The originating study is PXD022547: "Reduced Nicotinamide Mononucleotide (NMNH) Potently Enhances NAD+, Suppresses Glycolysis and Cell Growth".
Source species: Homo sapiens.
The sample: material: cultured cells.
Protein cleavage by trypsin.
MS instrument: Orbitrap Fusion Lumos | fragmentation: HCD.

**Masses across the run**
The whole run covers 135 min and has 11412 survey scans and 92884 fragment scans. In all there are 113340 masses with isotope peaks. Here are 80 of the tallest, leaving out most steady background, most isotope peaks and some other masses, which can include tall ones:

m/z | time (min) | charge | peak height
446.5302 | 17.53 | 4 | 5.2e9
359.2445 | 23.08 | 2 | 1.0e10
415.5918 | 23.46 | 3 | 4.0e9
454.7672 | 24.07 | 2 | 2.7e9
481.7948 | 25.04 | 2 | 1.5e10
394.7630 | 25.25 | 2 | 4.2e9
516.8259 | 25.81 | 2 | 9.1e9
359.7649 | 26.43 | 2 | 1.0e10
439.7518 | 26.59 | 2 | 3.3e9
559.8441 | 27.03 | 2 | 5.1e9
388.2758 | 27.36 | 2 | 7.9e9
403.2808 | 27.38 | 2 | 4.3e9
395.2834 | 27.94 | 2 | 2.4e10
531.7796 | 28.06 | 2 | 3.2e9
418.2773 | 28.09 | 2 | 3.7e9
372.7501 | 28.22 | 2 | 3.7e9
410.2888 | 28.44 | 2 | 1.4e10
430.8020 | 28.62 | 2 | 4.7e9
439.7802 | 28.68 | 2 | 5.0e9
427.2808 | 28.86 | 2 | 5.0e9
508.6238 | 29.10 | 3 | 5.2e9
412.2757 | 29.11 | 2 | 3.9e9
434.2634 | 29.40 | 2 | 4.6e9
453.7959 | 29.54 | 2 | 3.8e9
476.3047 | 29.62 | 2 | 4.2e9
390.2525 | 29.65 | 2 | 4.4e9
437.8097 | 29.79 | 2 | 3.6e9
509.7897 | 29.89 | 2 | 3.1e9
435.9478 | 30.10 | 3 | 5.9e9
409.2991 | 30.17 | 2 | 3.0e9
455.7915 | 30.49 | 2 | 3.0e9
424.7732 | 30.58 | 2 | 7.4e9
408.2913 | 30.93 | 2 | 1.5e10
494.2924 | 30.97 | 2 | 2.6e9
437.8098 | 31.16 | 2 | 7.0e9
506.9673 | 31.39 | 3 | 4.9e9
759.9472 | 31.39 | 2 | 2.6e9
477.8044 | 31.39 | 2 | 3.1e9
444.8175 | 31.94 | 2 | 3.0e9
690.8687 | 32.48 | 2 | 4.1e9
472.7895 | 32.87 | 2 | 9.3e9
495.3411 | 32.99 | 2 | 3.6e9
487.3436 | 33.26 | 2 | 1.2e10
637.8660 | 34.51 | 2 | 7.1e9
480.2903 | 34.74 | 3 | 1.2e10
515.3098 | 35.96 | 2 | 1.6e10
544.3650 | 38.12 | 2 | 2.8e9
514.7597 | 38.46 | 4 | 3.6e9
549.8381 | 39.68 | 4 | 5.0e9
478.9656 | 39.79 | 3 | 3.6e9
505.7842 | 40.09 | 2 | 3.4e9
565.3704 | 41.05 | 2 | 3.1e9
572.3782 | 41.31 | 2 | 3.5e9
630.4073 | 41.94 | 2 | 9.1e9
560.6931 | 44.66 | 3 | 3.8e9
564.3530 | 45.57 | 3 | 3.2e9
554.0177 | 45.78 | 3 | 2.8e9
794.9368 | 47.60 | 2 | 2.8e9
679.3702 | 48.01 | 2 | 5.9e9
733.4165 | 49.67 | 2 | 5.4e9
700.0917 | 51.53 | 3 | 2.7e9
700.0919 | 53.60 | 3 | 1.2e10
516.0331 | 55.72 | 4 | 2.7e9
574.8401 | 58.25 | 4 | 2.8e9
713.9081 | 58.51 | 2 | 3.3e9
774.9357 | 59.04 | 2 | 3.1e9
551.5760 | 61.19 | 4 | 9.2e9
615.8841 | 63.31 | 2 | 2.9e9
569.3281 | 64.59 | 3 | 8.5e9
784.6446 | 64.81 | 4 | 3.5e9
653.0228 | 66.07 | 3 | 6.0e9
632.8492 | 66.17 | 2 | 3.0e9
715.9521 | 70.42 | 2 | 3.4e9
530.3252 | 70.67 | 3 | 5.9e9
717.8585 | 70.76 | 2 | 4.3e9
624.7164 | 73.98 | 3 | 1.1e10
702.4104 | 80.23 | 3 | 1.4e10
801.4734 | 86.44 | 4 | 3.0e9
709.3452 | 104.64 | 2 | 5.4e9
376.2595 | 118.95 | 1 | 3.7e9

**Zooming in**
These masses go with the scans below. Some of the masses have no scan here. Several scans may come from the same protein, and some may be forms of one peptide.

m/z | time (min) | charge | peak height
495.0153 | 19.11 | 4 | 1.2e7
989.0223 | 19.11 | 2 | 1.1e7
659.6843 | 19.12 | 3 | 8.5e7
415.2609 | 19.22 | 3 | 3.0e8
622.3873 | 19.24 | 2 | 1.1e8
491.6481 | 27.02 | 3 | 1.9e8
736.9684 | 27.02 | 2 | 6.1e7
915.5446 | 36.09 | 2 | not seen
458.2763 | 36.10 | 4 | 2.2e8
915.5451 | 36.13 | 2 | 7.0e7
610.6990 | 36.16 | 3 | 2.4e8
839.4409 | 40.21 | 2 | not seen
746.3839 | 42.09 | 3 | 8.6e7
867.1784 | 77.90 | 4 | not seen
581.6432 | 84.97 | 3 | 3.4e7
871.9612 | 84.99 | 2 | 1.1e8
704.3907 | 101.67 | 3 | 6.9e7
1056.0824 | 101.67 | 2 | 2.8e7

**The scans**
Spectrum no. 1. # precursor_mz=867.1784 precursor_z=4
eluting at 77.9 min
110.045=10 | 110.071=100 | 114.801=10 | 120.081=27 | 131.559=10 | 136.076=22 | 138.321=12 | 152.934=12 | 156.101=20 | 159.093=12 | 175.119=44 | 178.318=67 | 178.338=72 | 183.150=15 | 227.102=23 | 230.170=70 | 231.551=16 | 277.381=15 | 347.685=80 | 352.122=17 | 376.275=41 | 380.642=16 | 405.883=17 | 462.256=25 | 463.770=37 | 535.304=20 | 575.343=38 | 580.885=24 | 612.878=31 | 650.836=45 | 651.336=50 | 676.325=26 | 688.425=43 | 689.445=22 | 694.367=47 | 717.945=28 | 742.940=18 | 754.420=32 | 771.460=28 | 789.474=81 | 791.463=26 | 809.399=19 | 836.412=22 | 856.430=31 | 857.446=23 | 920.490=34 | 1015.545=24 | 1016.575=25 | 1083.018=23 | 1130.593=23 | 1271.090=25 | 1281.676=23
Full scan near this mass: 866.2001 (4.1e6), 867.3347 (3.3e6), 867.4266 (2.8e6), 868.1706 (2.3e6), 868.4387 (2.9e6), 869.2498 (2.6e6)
Peak annotations: Imm-H at 110.071, Imm-F at 120.081, Imm-Y at 136.076, y1 at 175.119, intact tag at 230.170, y5^2 at 347.685, b2 at 462.256, b6^2 at 463.770, b3 at 575.343, b9^2 at 650.836, b9^2 M+1 at 651.336, y10^2 at 676.325, b4 at 688.425, y5 at 694.367, b5-H2O at 771.460, b5 at 789.474, y6 at 809.399, y17^2 at 1083.018
Ranked matches: {"(tmt)-TMLITHMQDLQEVTQDLHYEN(deam)FRSER at M+1": "90%"}
From: Septin-2 (SEPTIN2, Q15019)

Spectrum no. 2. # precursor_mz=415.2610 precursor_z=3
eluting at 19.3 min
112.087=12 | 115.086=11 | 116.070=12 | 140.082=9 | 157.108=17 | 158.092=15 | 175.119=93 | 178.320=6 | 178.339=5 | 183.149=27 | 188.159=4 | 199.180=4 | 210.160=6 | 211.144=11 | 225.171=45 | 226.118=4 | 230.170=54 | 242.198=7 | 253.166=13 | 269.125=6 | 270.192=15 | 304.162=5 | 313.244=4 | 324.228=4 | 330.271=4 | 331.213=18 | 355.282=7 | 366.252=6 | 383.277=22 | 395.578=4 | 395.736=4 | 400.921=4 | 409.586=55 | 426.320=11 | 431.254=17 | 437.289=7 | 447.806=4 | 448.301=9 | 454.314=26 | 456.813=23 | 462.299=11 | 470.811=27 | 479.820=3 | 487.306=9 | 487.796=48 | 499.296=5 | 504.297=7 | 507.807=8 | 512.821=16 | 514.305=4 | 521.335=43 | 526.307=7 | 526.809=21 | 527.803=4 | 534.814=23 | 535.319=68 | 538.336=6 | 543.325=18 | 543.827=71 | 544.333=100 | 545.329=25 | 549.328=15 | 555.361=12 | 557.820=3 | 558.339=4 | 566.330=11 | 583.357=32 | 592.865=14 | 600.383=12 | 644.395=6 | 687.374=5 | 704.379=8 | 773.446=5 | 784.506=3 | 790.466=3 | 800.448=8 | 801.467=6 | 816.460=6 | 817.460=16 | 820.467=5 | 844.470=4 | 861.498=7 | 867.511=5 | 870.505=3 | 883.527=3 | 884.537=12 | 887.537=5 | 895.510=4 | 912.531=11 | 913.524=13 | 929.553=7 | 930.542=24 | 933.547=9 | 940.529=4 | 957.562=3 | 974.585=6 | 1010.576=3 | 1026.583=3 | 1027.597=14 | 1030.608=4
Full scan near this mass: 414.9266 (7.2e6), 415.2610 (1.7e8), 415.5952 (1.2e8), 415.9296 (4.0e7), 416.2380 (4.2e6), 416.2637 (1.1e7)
Peak annotations: Imm-R-NH3 at 112.087, y1-H2O at 157.108, y1-NH3 at 158.092, y1 at 175.119, intact tag at 230.170, a2 at 242.198, b2-NH3 at 253.166, b2 at 270.192, y2 at 304.162, y3^2 at 331.213, a3 at 355.282, b3-NH3 at 366.252, b3 at 383.277, y4^2 at 395.736, precursor-NH3^3 at 409.586, a4 at 426.320, y5^2 at 431.254, b4-NH3 at 437.289, b4 at 454.314, b6-NH3^2 at 462.299, b6^2 at 470.811, int EK(tmt) at 487.306, y6^2 at 487.796, y7^2 at 544.333, a5 at 555.361, b5-NH3 at 566.330, b5 at 583.357, y3-NH3 at 644.395, y4 at 790.466, y5-NH3 at 844.470, y5 at 861.498, y6-NH3 at 957.562, y6 at 974.585
Ranked matches: {"RLLAEK(tmt)ER": "99%"}
From: Prelamin-A/C (LMNA, P02545)

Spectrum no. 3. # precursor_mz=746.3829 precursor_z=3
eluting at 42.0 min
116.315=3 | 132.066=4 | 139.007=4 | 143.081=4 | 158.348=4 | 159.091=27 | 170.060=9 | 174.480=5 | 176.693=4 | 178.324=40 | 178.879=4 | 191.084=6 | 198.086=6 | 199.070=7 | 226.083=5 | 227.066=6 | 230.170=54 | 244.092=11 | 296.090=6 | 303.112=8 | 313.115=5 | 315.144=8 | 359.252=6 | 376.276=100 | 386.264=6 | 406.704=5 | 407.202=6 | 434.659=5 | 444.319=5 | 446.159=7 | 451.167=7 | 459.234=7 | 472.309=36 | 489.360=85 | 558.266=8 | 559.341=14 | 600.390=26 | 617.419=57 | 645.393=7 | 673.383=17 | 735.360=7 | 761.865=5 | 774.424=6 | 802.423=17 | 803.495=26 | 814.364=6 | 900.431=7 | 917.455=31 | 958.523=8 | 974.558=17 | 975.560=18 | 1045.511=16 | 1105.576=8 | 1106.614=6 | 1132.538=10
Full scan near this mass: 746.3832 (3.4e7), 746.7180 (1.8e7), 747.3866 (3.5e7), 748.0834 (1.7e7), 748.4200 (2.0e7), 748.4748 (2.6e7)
Peak annotations: Imm-W at 159.091, int NE-H2O at 226.083, intact tag at 230.170, int NE at 244.092, int MGN at 303.112, int WQ at 315.144, y1-NH3 at 359.252, y1 at 376.276, a2 at 444.319, b6^2 at 459.234, b2 at 472.309, y2 at 489.360, b8-NH3^2 at 558.266, b3 at 559.341, y3-NH3 at 600.390, y3 at 617.419, b4 at 673.383, b5 at 802.423, y4 at 803.495, b6-NH3 at 900.431, b6 at 917.455, y6 at 974.558, y6 M+1 at 975.560, b7 at 1045.511, b8 at 1132.538
Ranked matches: {"NK(tmt)SNEDQSMGNWQIK(tmt)": "99%"}
From: Prelamin-A/C (LMNA, P02545)

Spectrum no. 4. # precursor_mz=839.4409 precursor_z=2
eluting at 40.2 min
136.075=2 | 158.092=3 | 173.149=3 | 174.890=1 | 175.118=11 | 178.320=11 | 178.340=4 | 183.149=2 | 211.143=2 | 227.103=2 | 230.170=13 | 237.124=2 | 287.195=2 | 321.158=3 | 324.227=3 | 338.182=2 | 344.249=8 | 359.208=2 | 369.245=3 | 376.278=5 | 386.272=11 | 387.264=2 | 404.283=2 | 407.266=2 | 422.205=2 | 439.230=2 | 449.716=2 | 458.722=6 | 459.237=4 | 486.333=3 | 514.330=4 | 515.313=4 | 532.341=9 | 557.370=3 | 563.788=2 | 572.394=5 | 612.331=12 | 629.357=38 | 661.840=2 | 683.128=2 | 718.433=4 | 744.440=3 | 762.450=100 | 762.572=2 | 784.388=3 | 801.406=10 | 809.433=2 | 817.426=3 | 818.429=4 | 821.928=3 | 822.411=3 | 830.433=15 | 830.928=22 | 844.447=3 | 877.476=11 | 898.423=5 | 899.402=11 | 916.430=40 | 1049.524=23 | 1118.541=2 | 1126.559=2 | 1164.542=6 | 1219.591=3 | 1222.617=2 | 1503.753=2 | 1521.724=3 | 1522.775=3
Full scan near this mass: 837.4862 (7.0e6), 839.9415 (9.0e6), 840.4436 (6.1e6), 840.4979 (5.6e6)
Peak annotations: Imm-Y at 136.075, y1-NH3 at 158.092, y1 at 175.118, int PL-CO at 183.149, int PL at 211.143, intact tag at 230.170, y2-NH3 at 321.158, int PLL at 324.227, y2 at 338.182, b1 at 386.272, y3-NH3 at 422.205, y3 at 439.230, b6-H2O^2 at 449.716, b6^2 at 458.722, a2 at 486.333, b2 at 514.330, b8^2 at 563.788, b3-NH3 at 612.331, b3 at 629.357, y6-H2O at 744.440, y6 at 762.450, b5 at 801.406, precursor-H2O^2 at 830.433, precursor-NH3^2 at 830.928, y7 at 877.476, b6-H2O at 898.423, b6-NH3 at 899.402, b6 at 916.430, y9 at 1049.524, b8 at 1126.559, y10 at 1164.542, b9-NH3 at 1222.617, b11 at 1503.753
Ranked matches: {"(tmt)-RQN(deam)GDDPLLTYR": "99%"}
From: Prelamin-A/C (LMNA, P02545)

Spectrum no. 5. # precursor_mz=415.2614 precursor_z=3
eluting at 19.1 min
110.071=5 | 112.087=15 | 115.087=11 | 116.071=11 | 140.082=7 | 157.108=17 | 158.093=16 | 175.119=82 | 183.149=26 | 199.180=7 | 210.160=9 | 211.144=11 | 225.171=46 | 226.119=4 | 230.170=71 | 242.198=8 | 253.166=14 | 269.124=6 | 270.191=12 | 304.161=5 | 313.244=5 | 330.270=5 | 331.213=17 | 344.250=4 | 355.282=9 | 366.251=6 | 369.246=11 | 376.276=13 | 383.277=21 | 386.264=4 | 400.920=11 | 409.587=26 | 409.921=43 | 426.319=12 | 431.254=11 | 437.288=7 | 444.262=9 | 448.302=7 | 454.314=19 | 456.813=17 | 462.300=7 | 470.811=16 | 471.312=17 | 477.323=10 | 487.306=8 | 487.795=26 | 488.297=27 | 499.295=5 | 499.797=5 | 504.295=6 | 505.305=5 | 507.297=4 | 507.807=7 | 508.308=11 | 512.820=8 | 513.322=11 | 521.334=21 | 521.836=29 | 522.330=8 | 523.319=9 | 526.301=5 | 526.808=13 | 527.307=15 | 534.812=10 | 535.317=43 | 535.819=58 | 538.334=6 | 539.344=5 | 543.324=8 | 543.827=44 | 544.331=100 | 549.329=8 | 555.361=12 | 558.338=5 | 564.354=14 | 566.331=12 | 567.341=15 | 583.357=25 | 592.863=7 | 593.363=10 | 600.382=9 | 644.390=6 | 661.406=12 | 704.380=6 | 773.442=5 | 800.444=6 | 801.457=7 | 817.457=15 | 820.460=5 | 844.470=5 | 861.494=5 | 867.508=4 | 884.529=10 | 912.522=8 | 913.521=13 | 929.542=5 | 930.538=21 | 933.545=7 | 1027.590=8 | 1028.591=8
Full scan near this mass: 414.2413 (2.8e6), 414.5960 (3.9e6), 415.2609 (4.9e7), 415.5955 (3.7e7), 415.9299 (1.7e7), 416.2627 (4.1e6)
The same precursor as scan 2 and at about the same time. Shared peaks include that scan's b5, b6^2, y1, y2, y3^2, y5, y5^2 and y6^2.
Peak annotations: Imm-R-NH3 at 112.087, y1-H2O at 157.108, y1-NH3 at 158.093, y1 at 175.119, intact tag at 230.170, a2 at 242.198, b2-NH3 at 253.166, b2 at 270.191, y2 at 304.161, y3^2 at 331.213, a3 at 355.282, b3-NH3 at 366.251, b3 at 383.277, precursor-NH3^3 at 409.587, a4 at 426.319, y5^2 at 431.254, b4-NH3 at 437.288, b4 at 454.314, b6-NH3^2 at 462.300, b6^2 at 470.811, b6^2 M+1 at 471.312, y6^2 at 487.795, y6^2 M+1 at 488.297, y7-NH3^2 at 535.819, a5 at 555.361, b5-NH3 at 566.331, b5 at 583.357, y3-NH3 at 644.390, y4-NH3 at 773.442, y5-NH3 at 844.470, y5 at 861.494
Ranked matches: {"RLLAEK(tmt)ER": "99%"}
From: Prelamin-A/C (LMNA, P02545)

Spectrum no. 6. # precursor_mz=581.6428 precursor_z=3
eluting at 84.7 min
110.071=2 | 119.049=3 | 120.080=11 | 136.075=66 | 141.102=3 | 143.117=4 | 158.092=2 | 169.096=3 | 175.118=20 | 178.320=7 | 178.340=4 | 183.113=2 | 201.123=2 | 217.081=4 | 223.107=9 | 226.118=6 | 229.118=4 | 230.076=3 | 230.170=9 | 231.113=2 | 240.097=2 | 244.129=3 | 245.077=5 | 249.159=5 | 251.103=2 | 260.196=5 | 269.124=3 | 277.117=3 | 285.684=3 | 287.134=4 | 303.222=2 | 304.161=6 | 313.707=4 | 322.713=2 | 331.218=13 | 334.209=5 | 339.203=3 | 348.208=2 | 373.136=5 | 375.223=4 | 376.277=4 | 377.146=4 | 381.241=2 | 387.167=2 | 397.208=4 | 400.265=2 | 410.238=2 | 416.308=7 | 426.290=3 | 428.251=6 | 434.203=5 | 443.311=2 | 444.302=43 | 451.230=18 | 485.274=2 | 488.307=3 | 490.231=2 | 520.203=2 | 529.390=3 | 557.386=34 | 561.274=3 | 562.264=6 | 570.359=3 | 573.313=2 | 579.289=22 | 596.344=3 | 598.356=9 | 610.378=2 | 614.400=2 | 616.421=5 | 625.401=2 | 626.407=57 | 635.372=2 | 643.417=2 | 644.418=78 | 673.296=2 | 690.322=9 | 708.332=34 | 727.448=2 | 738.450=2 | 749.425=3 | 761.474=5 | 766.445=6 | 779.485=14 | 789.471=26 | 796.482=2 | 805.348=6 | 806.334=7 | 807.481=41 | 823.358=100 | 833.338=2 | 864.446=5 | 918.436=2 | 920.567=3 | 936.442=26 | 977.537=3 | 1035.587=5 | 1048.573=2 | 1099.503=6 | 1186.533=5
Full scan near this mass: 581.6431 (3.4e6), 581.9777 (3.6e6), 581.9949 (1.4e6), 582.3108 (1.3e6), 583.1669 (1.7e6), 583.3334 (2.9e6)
Peak annotations: Imm-F at 120.080, Imm-Y at 136.075, y1-NH3 at 158.092, y1 at 175.118, int IS-H2O at 183.113, int IS at 201.123, int DE-CO at 217.081, int SY-CO at 223.107, y3^2 at 226.118, int ID at 229.118, intact tag at 230.170, int DE at 245.077, int SY at 251.103, int FE at 277.117, y2-NH3 at 287.134, a1 at 303.222, y2 at 304.161, b1 at 331.218, int DEQ at 373.136, a2 at 416.308, b2-H2O at 426.290, y3-NH3 at 434.203, b2 at 444.302, y3 at 451.230, int DEQF at 520.203, a3 at 529.390, b3 at 557.386, y4-H2O at 561.274, y4-NH3 at 562.264, y4 at 579.289, a4 at 616.421, b4-H2O at 626.407, b4 at 644.418, y5-H2O at 690.322, y5 at 708.332, a5 at 779.485, b5-H2O at 789.471, y6-H2O at 805.348, y6-NH3 at 806.334, b5 at 807.481, y6 at 823.358, y7-H2O at 918.436, b6 at 920.567, y7 at 936.442, b7 at 1035.587, y8 at 1099.503, y9 at 1186.533
Ranked matches: {"(tmt)-TIISYIDEQFER": "99%"}
From: Septin-2 (SEPTIN2, Q15019)

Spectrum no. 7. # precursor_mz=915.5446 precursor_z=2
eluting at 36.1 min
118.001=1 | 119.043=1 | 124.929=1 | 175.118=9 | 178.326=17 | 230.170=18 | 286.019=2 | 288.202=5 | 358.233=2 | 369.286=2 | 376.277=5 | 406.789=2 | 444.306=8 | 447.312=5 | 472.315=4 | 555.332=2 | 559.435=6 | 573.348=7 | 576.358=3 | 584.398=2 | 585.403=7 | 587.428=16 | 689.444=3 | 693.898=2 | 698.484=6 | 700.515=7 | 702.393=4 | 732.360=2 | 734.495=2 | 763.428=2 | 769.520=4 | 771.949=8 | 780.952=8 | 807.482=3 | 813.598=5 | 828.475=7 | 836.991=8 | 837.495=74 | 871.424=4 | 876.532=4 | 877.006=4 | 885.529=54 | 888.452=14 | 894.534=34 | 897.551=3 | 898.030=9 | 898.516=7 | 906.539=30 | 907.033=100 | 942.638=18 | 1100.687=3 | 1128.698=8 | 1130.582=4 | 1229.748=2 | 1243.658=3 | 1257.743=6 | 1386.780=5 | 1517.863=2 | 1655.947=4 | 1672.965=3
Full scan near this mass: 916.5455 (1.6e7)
Peak annotations: y1 at 175.118, intact tag at 230.170, y2 at 288.202, y3 at 444.306, y4-H2O at 555.332, a1 at 559.435, y4 at 573.348, b1 at 587.428, b8^2 at 693.898, b2 at 700.515, y5 at 702.393, b9-NH3^2 at 763.428, b9^2 at 771.949, b3 at 813.598, b10^2 at 828.475, y7-NH3 at 871.424, y7 at 888.452, precursor-H2O^2 at 906.539, precursor-NH3^2 at 907.033, b4 at 942.638, b6 at 1128.698, y9 at 1130.582, a7 at 1229.748, y10 at 1243.658, b7 at 1257.743, b8 at 1386.780, b10 at 1655.947
Ranked matches: {"(tmt)-K(tmt)LLEGEEERLR": "99%"}
From: Prelamin-A/C (LMNA, P02545)

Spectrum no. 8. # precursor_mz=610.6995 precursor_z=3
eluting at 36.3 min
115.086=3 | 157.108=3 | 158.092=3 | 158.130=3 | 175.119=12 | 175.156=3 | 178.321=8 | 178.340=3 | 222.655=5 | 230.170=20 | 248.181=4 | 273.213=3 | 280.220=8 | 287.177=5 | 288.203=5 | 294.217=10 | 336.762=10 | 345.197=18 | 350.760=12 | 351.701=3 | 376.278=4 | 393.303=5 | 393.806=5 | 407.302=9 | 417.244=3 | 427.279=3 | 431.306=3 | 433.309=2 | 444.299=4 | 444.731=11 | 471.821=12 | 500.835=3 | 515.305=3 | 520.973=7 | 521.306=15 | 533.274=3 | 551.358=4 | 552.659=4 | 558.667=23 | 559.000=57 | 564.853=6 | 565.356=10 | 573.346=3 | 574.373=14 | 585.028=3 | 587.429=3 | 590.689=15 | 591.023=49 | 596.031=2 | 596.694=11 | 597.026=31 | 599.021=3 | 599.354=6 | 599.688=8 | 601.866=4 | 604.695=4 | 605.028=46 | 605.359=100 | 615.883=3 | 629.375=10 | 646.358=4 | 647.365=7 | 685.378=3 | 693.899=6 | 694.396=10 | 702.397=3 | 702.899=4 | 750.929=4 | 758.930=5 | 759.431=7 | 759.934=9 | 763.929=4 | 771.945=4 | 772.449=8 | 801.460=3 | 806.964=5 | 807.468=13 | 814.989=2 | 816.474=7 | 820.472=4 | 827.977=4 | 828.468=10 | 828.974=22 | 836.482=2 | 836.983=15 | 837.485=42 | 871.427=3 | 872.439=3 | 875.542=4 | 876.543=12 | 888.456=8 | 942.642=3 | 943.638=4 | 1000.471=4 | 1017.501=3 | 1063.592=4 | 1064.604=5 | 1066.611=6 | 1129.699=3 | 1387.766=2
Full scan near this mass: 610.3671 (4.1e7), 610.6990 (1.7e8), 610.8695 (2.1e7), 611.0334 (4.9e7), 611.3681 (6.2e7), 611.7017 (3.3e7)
The same neutral mass as scan 7, in a different charge state and at about the same time. The peaks in common include scan 7's b8^2, b9^2, y1, y2, y3, y4, y5 and y7.
Peak annotations: y1-H2O at 157.108, y1-NH3 at 158.092, y1 at 175.119, y3^2 at 222.655, intact tag at 230.170, y4^2 at 287.177, y2 at 288.203, b1^2 at 294.217, b2^2 at 350.760, y5^2 at 351.701, b3^2 at 407.302, y3-NH3 at 427.279, y3 at 444.299, y7^2 at 444.731, b4^2 at 471.821, b6^2 at 564.853, y4 at 573.346, b1 at 587.429, precursor-H2O^3 at 604.695, precursor-NH3^3 at 605.028, precursor-NH3^3 M+1 at 605.359, b7^2 at 629.375, b8-NH3^2 at 685.378, b8^2 at 693.899, b8^2 M+1 at 694.396, y5 at 702.397, b9^2 at 771.945, y7-NH3 at 871.427, y7 at 888.456, b4 at 942.642, b4 M+1 at 943.638, y8-NH3 at 1000.471, y8 at 1017.501
Ranked matches: {"(tmt)-K(tmt)LLEGEEERLR": "99%"}
From: Prelamin-A/C (LMNA, P02545)

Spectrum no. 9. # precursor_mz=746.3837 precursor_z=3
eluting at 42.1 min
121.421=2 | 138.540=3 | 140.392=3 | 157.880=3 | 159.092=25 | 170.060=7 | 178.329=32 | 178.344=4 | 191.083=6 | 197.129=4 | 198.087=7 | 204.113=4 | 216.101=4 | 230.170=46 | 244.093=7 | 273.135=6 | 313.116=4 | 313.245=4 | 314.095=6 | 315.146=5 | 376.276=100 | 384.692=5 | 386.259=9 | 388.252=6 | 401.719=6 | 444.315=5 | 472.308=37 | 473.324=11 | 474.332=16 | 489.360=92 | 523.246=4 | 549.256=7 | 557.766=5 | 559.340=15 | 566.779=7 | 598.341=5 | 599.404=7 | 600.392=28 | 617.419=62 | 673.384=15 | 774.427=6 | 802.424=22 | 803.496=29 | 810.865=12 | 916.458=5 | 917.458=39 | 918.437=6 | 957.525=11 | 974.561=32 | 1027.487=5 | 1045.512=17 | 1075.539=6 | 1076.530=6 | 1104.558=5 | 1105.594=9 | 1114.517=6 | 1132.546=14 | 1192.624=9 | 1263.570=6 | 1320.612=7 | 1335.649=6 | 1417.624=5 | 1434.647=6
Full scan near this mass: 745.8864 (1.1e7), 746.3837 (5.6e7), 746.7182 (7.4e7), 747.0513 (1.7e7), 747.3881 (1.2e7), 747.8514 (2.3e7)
The same precursor as scan 3 and at about the same time. The peaks in common include that scan's b6, b7, b8, y1, y2, y3, y4 and y6.
Peak annotations: Imm-W at 159.092, intact tag at 230.170, int NE at 244.093, int WQ at 315.146, y1 at 376.276, b5^2 at 401.719, a2 at 444.315, b2 at 472.308, y2 at 489.360, b8-H2O^2 at 557.766, b3 at 559.340, b8^2 at 566.779, y3-H2O at 599.404, y3-NH3 at 600.392, y3 at 617.419, b4 at 673.384, a5 at 774.427, b5 at 802.424, y4 at 803.496, b12^2 at 810.865, b6 at 917.458, y6 at 974.561, b7 at 1045.512, y7 at 1105.594, b8 at 1132.546, y8 at 1192.624, b9 at 1263.570, b10 at 1320.612, b11-NH3 at 1417.624, b11 at 1434.647
Ranked matches: {"NK(tmt)SNEDQSMGNWQIK(tmt)": "99%"}
From: Prelamin-A/C (LMNA, P02545)

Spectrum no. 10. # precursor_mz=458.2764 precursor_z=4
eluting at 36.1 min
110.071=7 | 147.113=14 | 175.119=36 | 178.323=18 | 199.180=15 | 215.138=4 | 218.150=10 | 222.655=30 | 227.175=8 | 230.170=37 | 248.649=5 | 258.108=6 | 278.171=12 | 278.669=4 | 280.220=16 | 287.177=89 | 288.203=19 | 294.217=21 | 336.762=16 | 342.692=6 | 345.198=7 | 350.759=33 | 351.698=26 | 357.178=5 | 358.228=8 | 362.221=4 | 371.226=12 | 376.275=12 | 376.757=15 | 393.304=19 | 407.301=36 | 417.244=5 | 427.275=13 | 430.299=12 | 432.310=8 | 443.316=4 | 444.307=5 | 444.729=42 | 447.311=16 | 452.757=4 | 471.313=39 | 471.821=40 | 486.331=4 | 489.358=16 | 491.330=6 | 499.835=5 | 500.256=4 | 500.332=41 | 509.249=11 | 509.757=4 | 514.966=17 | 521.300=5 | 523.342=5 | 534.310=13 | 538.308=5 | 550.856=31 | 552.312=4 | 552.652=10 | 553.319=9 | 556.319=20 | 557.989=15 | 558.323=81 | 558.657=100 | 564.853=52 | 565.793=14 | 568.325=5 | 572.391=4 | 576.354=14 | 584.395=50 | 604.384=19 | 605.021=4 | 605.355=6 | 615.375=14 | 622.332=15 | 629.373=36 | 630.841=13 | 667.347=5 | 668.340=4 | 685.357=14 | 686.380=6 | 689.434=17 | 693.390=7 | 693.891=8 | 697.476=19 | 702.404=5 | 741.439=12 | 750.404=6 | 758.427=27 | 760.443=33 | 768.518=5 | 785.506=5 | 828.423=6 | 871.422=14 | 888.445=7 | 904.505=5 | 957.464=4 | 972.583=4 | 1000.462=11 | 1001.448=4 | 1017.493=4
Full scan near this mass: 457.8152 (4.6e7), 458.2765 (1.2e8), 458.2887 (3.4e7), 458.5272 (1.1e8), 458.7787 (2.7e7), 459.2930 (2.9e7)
Same neutral mass as scan 8, in a different charge state and at about the same time. The peaks in common include scan 8's y2, y3, y3^2, y4^2, y5^2, y7, y7^2 and y8.
Peak annotations: y1 at 175.119, int LL-CO at 199.180, y3^2 at 222.655, int LL at 227.175, intact tag at 230.170, y4-H2O^2 at 278.171, y4^2 at 287.177, y2 at 288.203, b1^2 at 294.217, y5-H2O^2 at 342.692, b2^2 at 350.759, y5^2 at 351.698, b3^2 at 407.301, y3-NH3 at 427.275, y3 at 444.307, y7^2 at 444.729, b4^2 at 471.821, b5-H2O^2 at 491.330, b5^2 at 500.332, y8^2 at 509.249, b9^3 at 514.966, y4-NH3 at 556.319, b6^2 at 564.853, y9^2 at 565.793, y10^2 at 622.332, b7^2 at 629.373, y5-NH3 at 685.357, b8^2 at 693.891, y7-NH3 at 871.422, y7 at 888.445, y8-NH3 at 1000.462, y8 at 1017.493
Ranked matches: {"(tmt)-K(tmt)LLEGEEERLR": "99%"}
From: Prelamin-A/C (LMNA, P02545)

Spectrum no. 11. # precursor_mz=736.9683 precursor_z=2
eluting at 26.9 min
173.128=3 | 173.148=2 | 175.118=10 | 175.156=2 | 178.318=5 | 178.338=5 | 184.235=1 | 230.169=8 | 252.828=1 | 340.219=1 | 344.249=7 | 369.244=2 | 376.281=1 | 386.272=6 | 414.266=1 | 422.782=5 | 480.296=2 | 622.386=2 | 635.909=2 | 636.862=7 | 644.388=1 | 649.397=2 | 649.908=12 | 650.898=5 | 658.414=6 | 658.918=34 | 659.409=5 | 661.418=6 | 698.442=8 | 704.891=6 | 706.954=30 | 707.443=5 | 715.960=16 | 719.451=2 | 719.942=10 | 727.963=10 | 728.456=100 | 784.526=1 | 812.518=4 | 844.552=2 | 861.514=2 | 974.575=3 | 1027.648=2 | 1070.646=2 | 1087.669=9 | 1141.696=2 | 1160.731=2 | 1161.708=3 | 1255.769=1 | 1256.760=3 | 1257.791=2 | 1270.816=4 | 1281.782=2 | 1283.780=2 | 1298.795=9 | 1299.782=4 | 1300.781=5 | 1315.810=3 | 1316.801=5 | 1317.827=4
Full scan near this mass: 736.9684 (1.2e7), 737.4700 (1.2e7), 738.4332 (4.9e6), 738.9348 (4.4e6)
Compared with scan 2, this peptide measures about 229.16 Da heavier. Shared peaks include scan 2's y1, y5 and y6. Moved by the same mass: that scan's b5 to 812.518.
Peak annotations: y1 at 175.118, intact tag at 230.169, b1 at 386.272, y3-NH3 at 644.388, b7^2 at 649.908, y3 at 661.418, precursor-H2O^2 at 727.963, precursor-NH3^2 at 728.456, a5 at 784.526, b5 at 812.518, y5 at 861.514, y6 at 974.575, y7-NH3 at 1070.646, y7 at 1087.669, a7 at 1270.816, b7-NH3 at 1281.782, b7 at 1298.795
Ranked matches: {"(tmt)-RLLAEK(tmt)ER": "95%"}
From: Prelamin-A/C (LMNA, P02545)

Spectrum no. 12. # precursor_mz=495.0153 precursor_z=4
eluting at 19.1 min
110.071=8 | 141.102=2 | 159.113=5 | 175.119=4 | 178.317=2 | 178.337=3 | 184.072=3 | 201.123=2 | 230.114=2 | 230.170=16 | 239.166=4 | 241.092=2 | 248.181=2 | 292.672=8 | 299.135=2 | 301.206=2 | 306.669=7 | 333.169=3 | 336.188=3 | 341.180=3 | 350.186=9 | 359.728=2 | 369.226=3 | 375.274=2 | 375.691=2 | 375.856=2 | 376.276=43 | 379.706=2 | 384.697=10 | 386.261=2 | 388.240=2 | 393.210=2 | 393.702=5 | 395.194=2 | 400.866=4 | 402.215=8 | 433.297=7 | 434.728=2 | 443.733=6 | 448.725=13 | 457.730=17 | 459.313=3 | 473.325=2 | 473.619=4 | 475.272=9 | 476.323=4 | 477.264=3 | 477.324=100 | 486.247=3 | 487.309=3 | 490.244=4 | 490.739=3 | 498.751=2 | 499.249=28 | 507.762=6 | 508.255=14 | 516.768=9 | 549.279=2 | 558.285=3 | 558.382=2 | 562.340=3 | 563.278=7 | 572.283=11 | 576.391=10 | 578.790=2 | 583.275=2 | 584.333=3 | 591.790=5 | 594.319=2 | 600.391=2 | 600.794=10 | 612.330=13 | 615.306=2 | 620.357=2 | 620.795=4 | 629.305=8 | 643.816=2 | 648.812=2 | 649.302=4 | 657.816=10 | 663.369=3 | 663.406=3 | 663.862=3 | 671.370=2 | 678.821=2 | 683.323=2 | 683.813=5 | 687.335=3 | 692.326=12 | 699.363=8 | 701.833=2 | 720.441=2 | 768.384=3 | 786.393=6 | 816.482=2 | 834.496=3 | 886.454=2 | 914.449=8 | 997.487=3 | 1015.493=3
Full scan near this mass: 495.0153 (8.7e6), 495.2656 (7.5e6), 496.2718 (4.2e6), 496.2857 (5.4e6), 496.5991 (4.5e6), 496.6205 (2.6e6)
Peak annotations: Imm-H at 110.071, int VT at 201.123, int QT at 230.114, intact tag at 230.170, y2^2 at 239.166, b1 at 301.206, b4^2 at 306.669, b5-H2O^2 at 341.180, b5^2 at 350.186, y1 at 376.276, b6-H2O^2 at 384.697, b2 at 388.240, b6^2 at 393.702, b7-H2O^2 at 448.725, b7^2 at 457.730, y2-H2O at 459.313, b3 at 475.272, y2 at 477.324, b8-H2O^2 at 499.249, b8^2 at 508.255, y3-H2O at 558.382, b9-H2O^2 at 563.278, b9^2 at 572.283, y3 at 576.391, a4 at 584.333, b10-H2O^2 at 591.790, b4-H2O at 594.319, b10^2 at 600.794, b4 at 612.330, b11-NH3^2 at 620.795, b11^2 at 629.305, b12-H2O^2 at 648.812, b12-NH3^2 at 649.302, b12^2 at 657.816, a5 at 671.370, b13-H2O^2 at 692.326, b5 at 699.363, y5 at 720.441, b6-H2O at 768.384, b6 at 786.393, y7-H2O at 816.482, y7 at 834.496, a7 at 886.454, b7 at 914.449, b8-H2O at 997.487, b8 at 1015.493
Ranked matches: {"(tmt)-ASSHSSQTQGGGSVTK(tmt)": "99%"}
From: Prelamin-A/C (LMNA, P02545)

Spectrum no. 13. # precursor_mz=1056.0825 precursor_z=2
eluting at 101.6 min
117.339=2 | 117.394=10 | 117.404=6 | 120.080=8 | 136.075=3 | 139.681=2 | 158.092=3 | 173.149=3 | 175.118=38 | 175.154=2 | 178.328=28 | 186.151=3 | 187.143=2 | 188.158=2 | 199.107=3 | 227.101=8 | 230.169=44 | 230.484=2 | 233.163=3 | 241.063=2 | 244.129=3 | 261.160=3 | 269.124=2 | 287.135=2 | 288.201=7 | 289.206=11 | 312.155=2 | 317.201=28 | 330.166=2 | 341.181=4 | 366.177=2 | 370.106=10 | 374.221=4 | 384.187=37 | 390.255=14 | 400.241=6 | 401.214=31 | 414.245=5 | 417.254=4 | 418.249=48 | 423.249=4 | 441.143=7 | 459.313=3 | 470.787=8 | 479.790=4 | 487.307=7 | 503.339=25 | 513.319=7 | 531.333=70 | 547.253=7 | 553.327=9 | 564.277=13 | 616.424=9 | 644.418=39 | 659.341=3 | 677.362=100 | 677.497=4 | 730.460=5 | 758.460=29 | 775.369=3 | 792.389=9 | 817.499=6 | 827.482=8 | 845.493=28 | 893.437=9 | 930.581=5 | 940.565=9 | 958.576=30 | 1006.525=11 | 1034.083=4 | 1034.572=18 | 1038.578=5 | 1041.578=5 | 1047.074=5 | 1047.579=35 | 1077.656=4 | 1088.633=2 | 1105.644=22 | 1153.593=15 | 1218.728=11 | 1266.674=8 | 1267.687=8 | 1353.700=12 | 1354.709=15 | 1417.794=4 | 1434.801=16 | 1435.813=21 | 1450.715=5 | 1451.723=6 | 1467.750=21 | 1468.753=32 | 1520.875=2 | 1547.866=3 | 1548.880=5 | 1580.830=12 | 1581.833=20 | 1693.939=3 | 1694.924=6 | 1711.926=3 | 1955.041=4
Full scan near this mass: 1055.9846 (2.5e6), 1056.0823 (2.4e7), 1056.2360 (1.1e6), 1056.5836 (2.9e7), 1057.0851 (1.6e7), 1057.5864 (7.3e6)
Peak annotations: Imm-F at 120.080, Imm-Y at 136.075, y1-NH3 at 158.092, y1 at 175.118, int PE-CO at 199.107, int PE at 227.101, intact tag at 230.169, int LF-CO at 233.163, int LF at 261.160, y2-NH3 at 287.135, a1 at 289.206, int LTD-H2O at 312.155, b1 at 317.201, int LTD at 330.166, y3-NH3 at 384.187, a2 at 390.255, b2-H2O at 400.241, y3 at 401.214, b2 at 418.249, a3 at 503.339, b3-H2O at 513.319, b3 at 531.333, y4-NH3 at 547.253, y4 at 564.277, a4 at 616.424, b4 at 644.418, y5 at 677.362, b5 at 758.460, y6-NH3 at 775.369, y6 at 792.389, a6 at 817.499, b6-H2O at 827.482, b6 at 845.493, y7 at 893.437, a7 at 930.581, b7-H2O at 940.565, b7 at 958.576, y8 at 1006.525, precursor-H2O^2 at 1047.074, a8 at 1077.656, b8 at 1105.644, y9 at 1153.593, b9 at 1218.728, y10 at 1266.674, y10 M+1 at 1267.687, y11 at 1353.700, y11 M+1 at 1354.709, b11 at 1434.801, b11 M+1 at 1435.813, y12-NH3 at 1450.715, y12-NH3 M+1 at 1451.723, y12 at 1467.750, y12 M+1 at 1468.753, y13 at 1580.830, y13 M+1 at 1581.833
Ranked matches: {"(tmt)-STLINSLFLTDLYPER": "99%"}
From: Septin-2 (SEPTIN2, Q15019)

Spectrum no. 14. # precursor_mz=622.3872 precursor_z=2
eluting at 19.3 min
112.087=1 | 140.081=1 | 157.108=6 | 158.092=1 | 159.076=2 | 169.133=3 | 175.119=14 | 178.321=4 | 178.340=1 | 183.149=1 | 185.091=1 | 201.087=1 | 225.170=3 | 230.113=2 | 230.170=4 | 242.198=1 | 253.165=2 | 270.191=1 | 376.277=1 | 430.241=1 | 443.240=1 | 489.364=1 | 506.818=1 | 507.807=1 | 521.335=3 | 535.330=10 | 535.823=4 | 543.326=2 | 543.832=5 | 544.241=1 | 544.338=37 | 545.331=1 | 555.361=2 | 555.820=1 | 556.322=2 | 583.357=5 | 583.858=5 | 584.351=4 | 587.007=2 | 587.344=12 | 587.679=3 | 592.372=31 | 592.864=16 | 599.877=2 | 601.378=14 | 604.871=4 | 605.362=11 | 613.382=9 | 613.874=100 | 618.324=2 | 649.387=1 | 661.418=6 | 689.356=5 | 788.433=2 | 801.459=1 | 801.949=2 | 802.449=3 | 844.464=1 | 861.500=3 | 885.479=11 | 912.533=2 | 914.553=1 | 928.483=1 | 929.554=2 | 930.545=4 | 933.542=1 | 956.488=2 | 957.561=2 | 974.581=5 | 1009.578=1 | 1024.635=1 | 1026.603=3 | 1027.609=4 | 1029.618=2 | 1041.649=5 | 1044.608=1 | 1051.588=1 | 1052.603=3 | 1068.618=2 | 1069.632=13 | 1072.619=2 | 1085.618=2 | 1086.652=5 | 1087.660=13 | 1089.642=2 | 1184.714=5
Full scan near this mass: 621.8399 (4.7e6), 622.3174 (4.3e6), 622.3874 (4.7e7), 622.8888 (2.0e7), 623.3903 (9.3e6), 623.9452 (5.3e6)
Same neutral mass as scan 2, in a different charge state and at about the same time. Shared peaks include that scan's b2, b5, y1, y5, y6 and y7^2.
Peak annotations: Imm-R-NH3 at 112.087, y1-H2O at 157.108, y1-NH3 at 158.092, y1 at 175.119, int AE at 201.087, intact tag at 230.170, a2 at 242.198, b2-NH3 at 253.165, b2 at 270.191, b7^2 at 535.330, y7-NH3^2 at 535.823, y7^2 at 544.338, a5 at 555.361, b5 at 583.357, precursor-H2O^2 at 613.382, precursor-NH3^2 at 613.874, y3 at 661.418, y5-NH3 at 844.464, y5 at 861.500, y6-NH3 at 957.561, y6 at 974.581, y7 at 1087.660
Ranked matches: {"RLLAEK(tmt)ER": "95%"}
From: Prelamin-A/C (LMNA, P02545)

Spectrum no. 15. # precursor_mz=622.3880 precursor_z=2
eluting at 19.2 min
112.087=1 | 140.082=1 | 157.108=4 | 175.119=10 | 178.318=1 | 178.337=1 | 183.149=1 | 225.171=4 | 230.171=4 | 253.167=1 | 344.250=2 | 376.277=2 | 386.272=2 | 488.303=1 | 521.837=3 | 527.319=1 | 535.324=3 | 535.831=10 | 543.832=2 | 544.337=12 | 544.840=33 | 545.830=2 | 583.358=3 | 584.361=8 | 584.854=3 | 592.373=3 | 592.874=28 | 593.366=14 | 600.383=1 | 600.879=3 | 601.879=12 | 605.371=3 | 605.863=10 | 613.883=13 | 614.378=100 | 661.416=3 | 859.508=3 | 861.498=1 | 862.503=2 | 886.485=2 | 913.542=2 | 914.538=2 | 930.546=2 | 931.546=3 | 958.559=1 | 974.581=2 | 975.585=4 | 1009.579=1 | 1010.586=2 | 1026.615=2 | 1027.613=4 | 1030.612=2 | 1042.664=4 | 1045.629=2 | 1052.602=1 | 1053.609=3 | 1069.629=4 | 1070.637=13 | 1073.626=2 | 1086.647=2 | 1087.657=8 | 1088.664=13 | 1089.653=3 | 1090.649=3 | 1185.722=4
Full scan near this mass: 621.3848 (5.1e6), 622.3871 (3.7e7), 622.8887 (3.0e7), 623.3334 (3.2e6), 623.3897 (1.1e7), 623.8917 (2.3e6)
The same neutral mass as scan 2, in a different charge state and at about the same time. The peaks in common include scan 2's b5, y1, y5, y6 and y7^2.
Peak annotations: Imm-R-NH3 at 112.087, y1-H2O at 157.108, y1 at 175.119, intact tag at 230.171, b2-NH3 at 253.167, b7^2 at 535.324, y7-NH3^2 at 535.831, y7^2 at 544.337, b5 at 583.358, precursor-NH3^2 at 613.883, y3 at 661.416, y5 at 861.498, y6 at 974.581, y7-NH3 at 1070.637, y7 at 1087.657
Ranked matches: {"RLLAEK(tmt)ER": "98%"}
From: Prelamin-A/C (LMNA, P02545)

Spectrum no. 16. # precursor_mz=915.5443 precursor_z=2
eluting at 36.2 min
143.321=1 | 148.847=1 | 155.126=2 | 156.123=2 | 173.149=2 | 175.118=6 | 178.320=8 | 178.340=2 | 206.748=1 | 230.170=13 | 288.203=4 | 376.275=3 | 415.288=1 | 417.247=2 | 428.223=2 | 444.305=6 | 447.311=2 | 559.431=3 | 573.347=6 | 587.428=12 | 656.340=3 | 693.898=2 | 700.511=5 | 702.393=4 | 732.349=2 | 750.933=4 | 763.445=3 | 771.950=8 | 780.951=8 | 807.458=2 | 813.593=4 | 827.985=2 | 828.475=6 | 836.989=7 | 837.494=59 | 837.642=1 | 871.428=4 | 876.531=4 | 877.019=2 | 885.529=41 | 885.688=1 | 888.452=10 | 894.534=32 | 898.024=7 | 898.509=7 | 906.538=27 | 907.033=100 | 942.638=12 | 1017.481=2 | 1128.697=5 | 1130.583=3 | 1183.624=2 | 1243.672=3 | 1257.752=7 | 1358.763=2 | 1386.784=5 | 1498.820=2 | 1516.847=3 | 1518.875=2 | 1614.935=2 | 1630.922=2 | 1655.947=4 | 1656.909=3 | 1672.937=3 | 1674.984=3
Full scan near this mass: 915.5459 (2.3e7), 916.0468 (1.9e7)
Same precursor as scan 7 and at about the same time. Recurring here: that scan's y1, y2, y3, y4, y5, y7, y9 and y10.
Peak annotations: y1 at 175.118, intact tag at 230.170, y2 at 288.203, y3 at 444.305, a1 at 559.431, y4 at 573.347, b1 at 587.428, b8^2 at 693.898, b2 at 700.511, y5 at 702.393, b9-NH3^2 at 763.445, b9^2 at 771.950, b3 at 813.593, b10^2 at 828.475, y7-NH3 at 871.428, y7 at 888.452, precursor-H2O^2 at 906.538, precursor-NH3^2 at 907.033, b4 at 942.638, y8 at 1017.481, b6 at 1128.697, y9 at 1130.583, y10 at 1243.672, b7 at 1257.752, b8 at 1386.784, b10 at 1655.947
Ranked matches: {"(tmt)-K(tmt)LLEGEEERLR": "99%"}
From: Prelamin-A/C (LMNA, P02545)

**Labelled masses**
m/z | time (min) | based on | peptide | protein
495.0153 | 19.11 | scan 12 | (tmt)-ASSHSSQTQGGGSVTK(tmt) | LMNA
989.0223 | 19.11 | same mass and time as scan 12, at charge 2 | (tmt)-ASSHSSQTQGGGSVTK(tmt) | LMNA
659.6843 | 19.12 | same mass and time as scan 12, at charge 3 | (tmt)-ASSHSSQTQGGGSVTK(tmt) | LMNA
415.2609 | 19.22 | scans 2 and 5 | RLLAEK(tmt)ER | LMNA
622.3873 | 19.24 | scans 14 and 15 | RLLAEK(tmt)ER | LMNA
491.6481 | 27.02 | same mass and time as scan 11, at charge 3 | (tmt)-RLLAEK(tmt)ER | LMNA
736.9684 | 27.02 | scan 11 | (tmt)-RLLAEK(tmt)ER | LMNA
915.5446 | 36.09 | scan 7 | (tmt)-K(tmt)LLEGEEERLR | LMNA
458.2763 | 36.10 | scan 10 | (tmt)-K(tmt)LLEGEEERLR | LMNA
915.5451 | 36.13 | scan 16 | (tmt)-K(tmt)LLEGEEERLR | LMNA
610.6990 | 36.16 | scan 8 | (tmt)-K(tmt)LLEGEEERLR | LMNA
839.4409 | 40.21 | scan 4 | (tmt)-RQN(deam)GDDPLLTYR | LMNA
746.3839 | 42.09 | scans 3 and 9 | NK(tmt)SNEDQSMGNWQIK(tmt) | LMNA
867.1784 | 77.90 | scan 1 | (tmt)-TMLITHMQDLQEVTQDLHYEN(deam)FRSER at M+1 | SEPTIN2
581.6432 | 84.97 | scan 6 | (tmt)-TIISYIDEQFER | SEPTIN2
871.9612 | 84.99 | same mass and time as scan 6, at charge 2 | (tmt)-TIISYIDEQFER | SEPTIN2
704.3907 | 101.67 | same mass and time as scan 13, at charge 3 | (tmt)-STLINSLFLTDLYPER | SEPTIN2
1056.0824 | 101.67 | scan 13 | (tmt)-STLINSLFLTDLYPER | SEPTIN2

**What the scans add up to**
- Scans 1, 6 and 13: 3 peptides of Septin-2 (SEPTIN2, Q15019). These scans cover residues 51-66, 117-128 and 278-303 of its 361 residues.
- Scans 2, 3, 4, 5, 7, 8, 9, 10, 11, 12, 14, 15 and 16: 5 peptides of Prelamin-A/C (LMNA, P02545). These scans cover residues 336-343, 378-388, 402-417 and 456-482 of its 664 residues.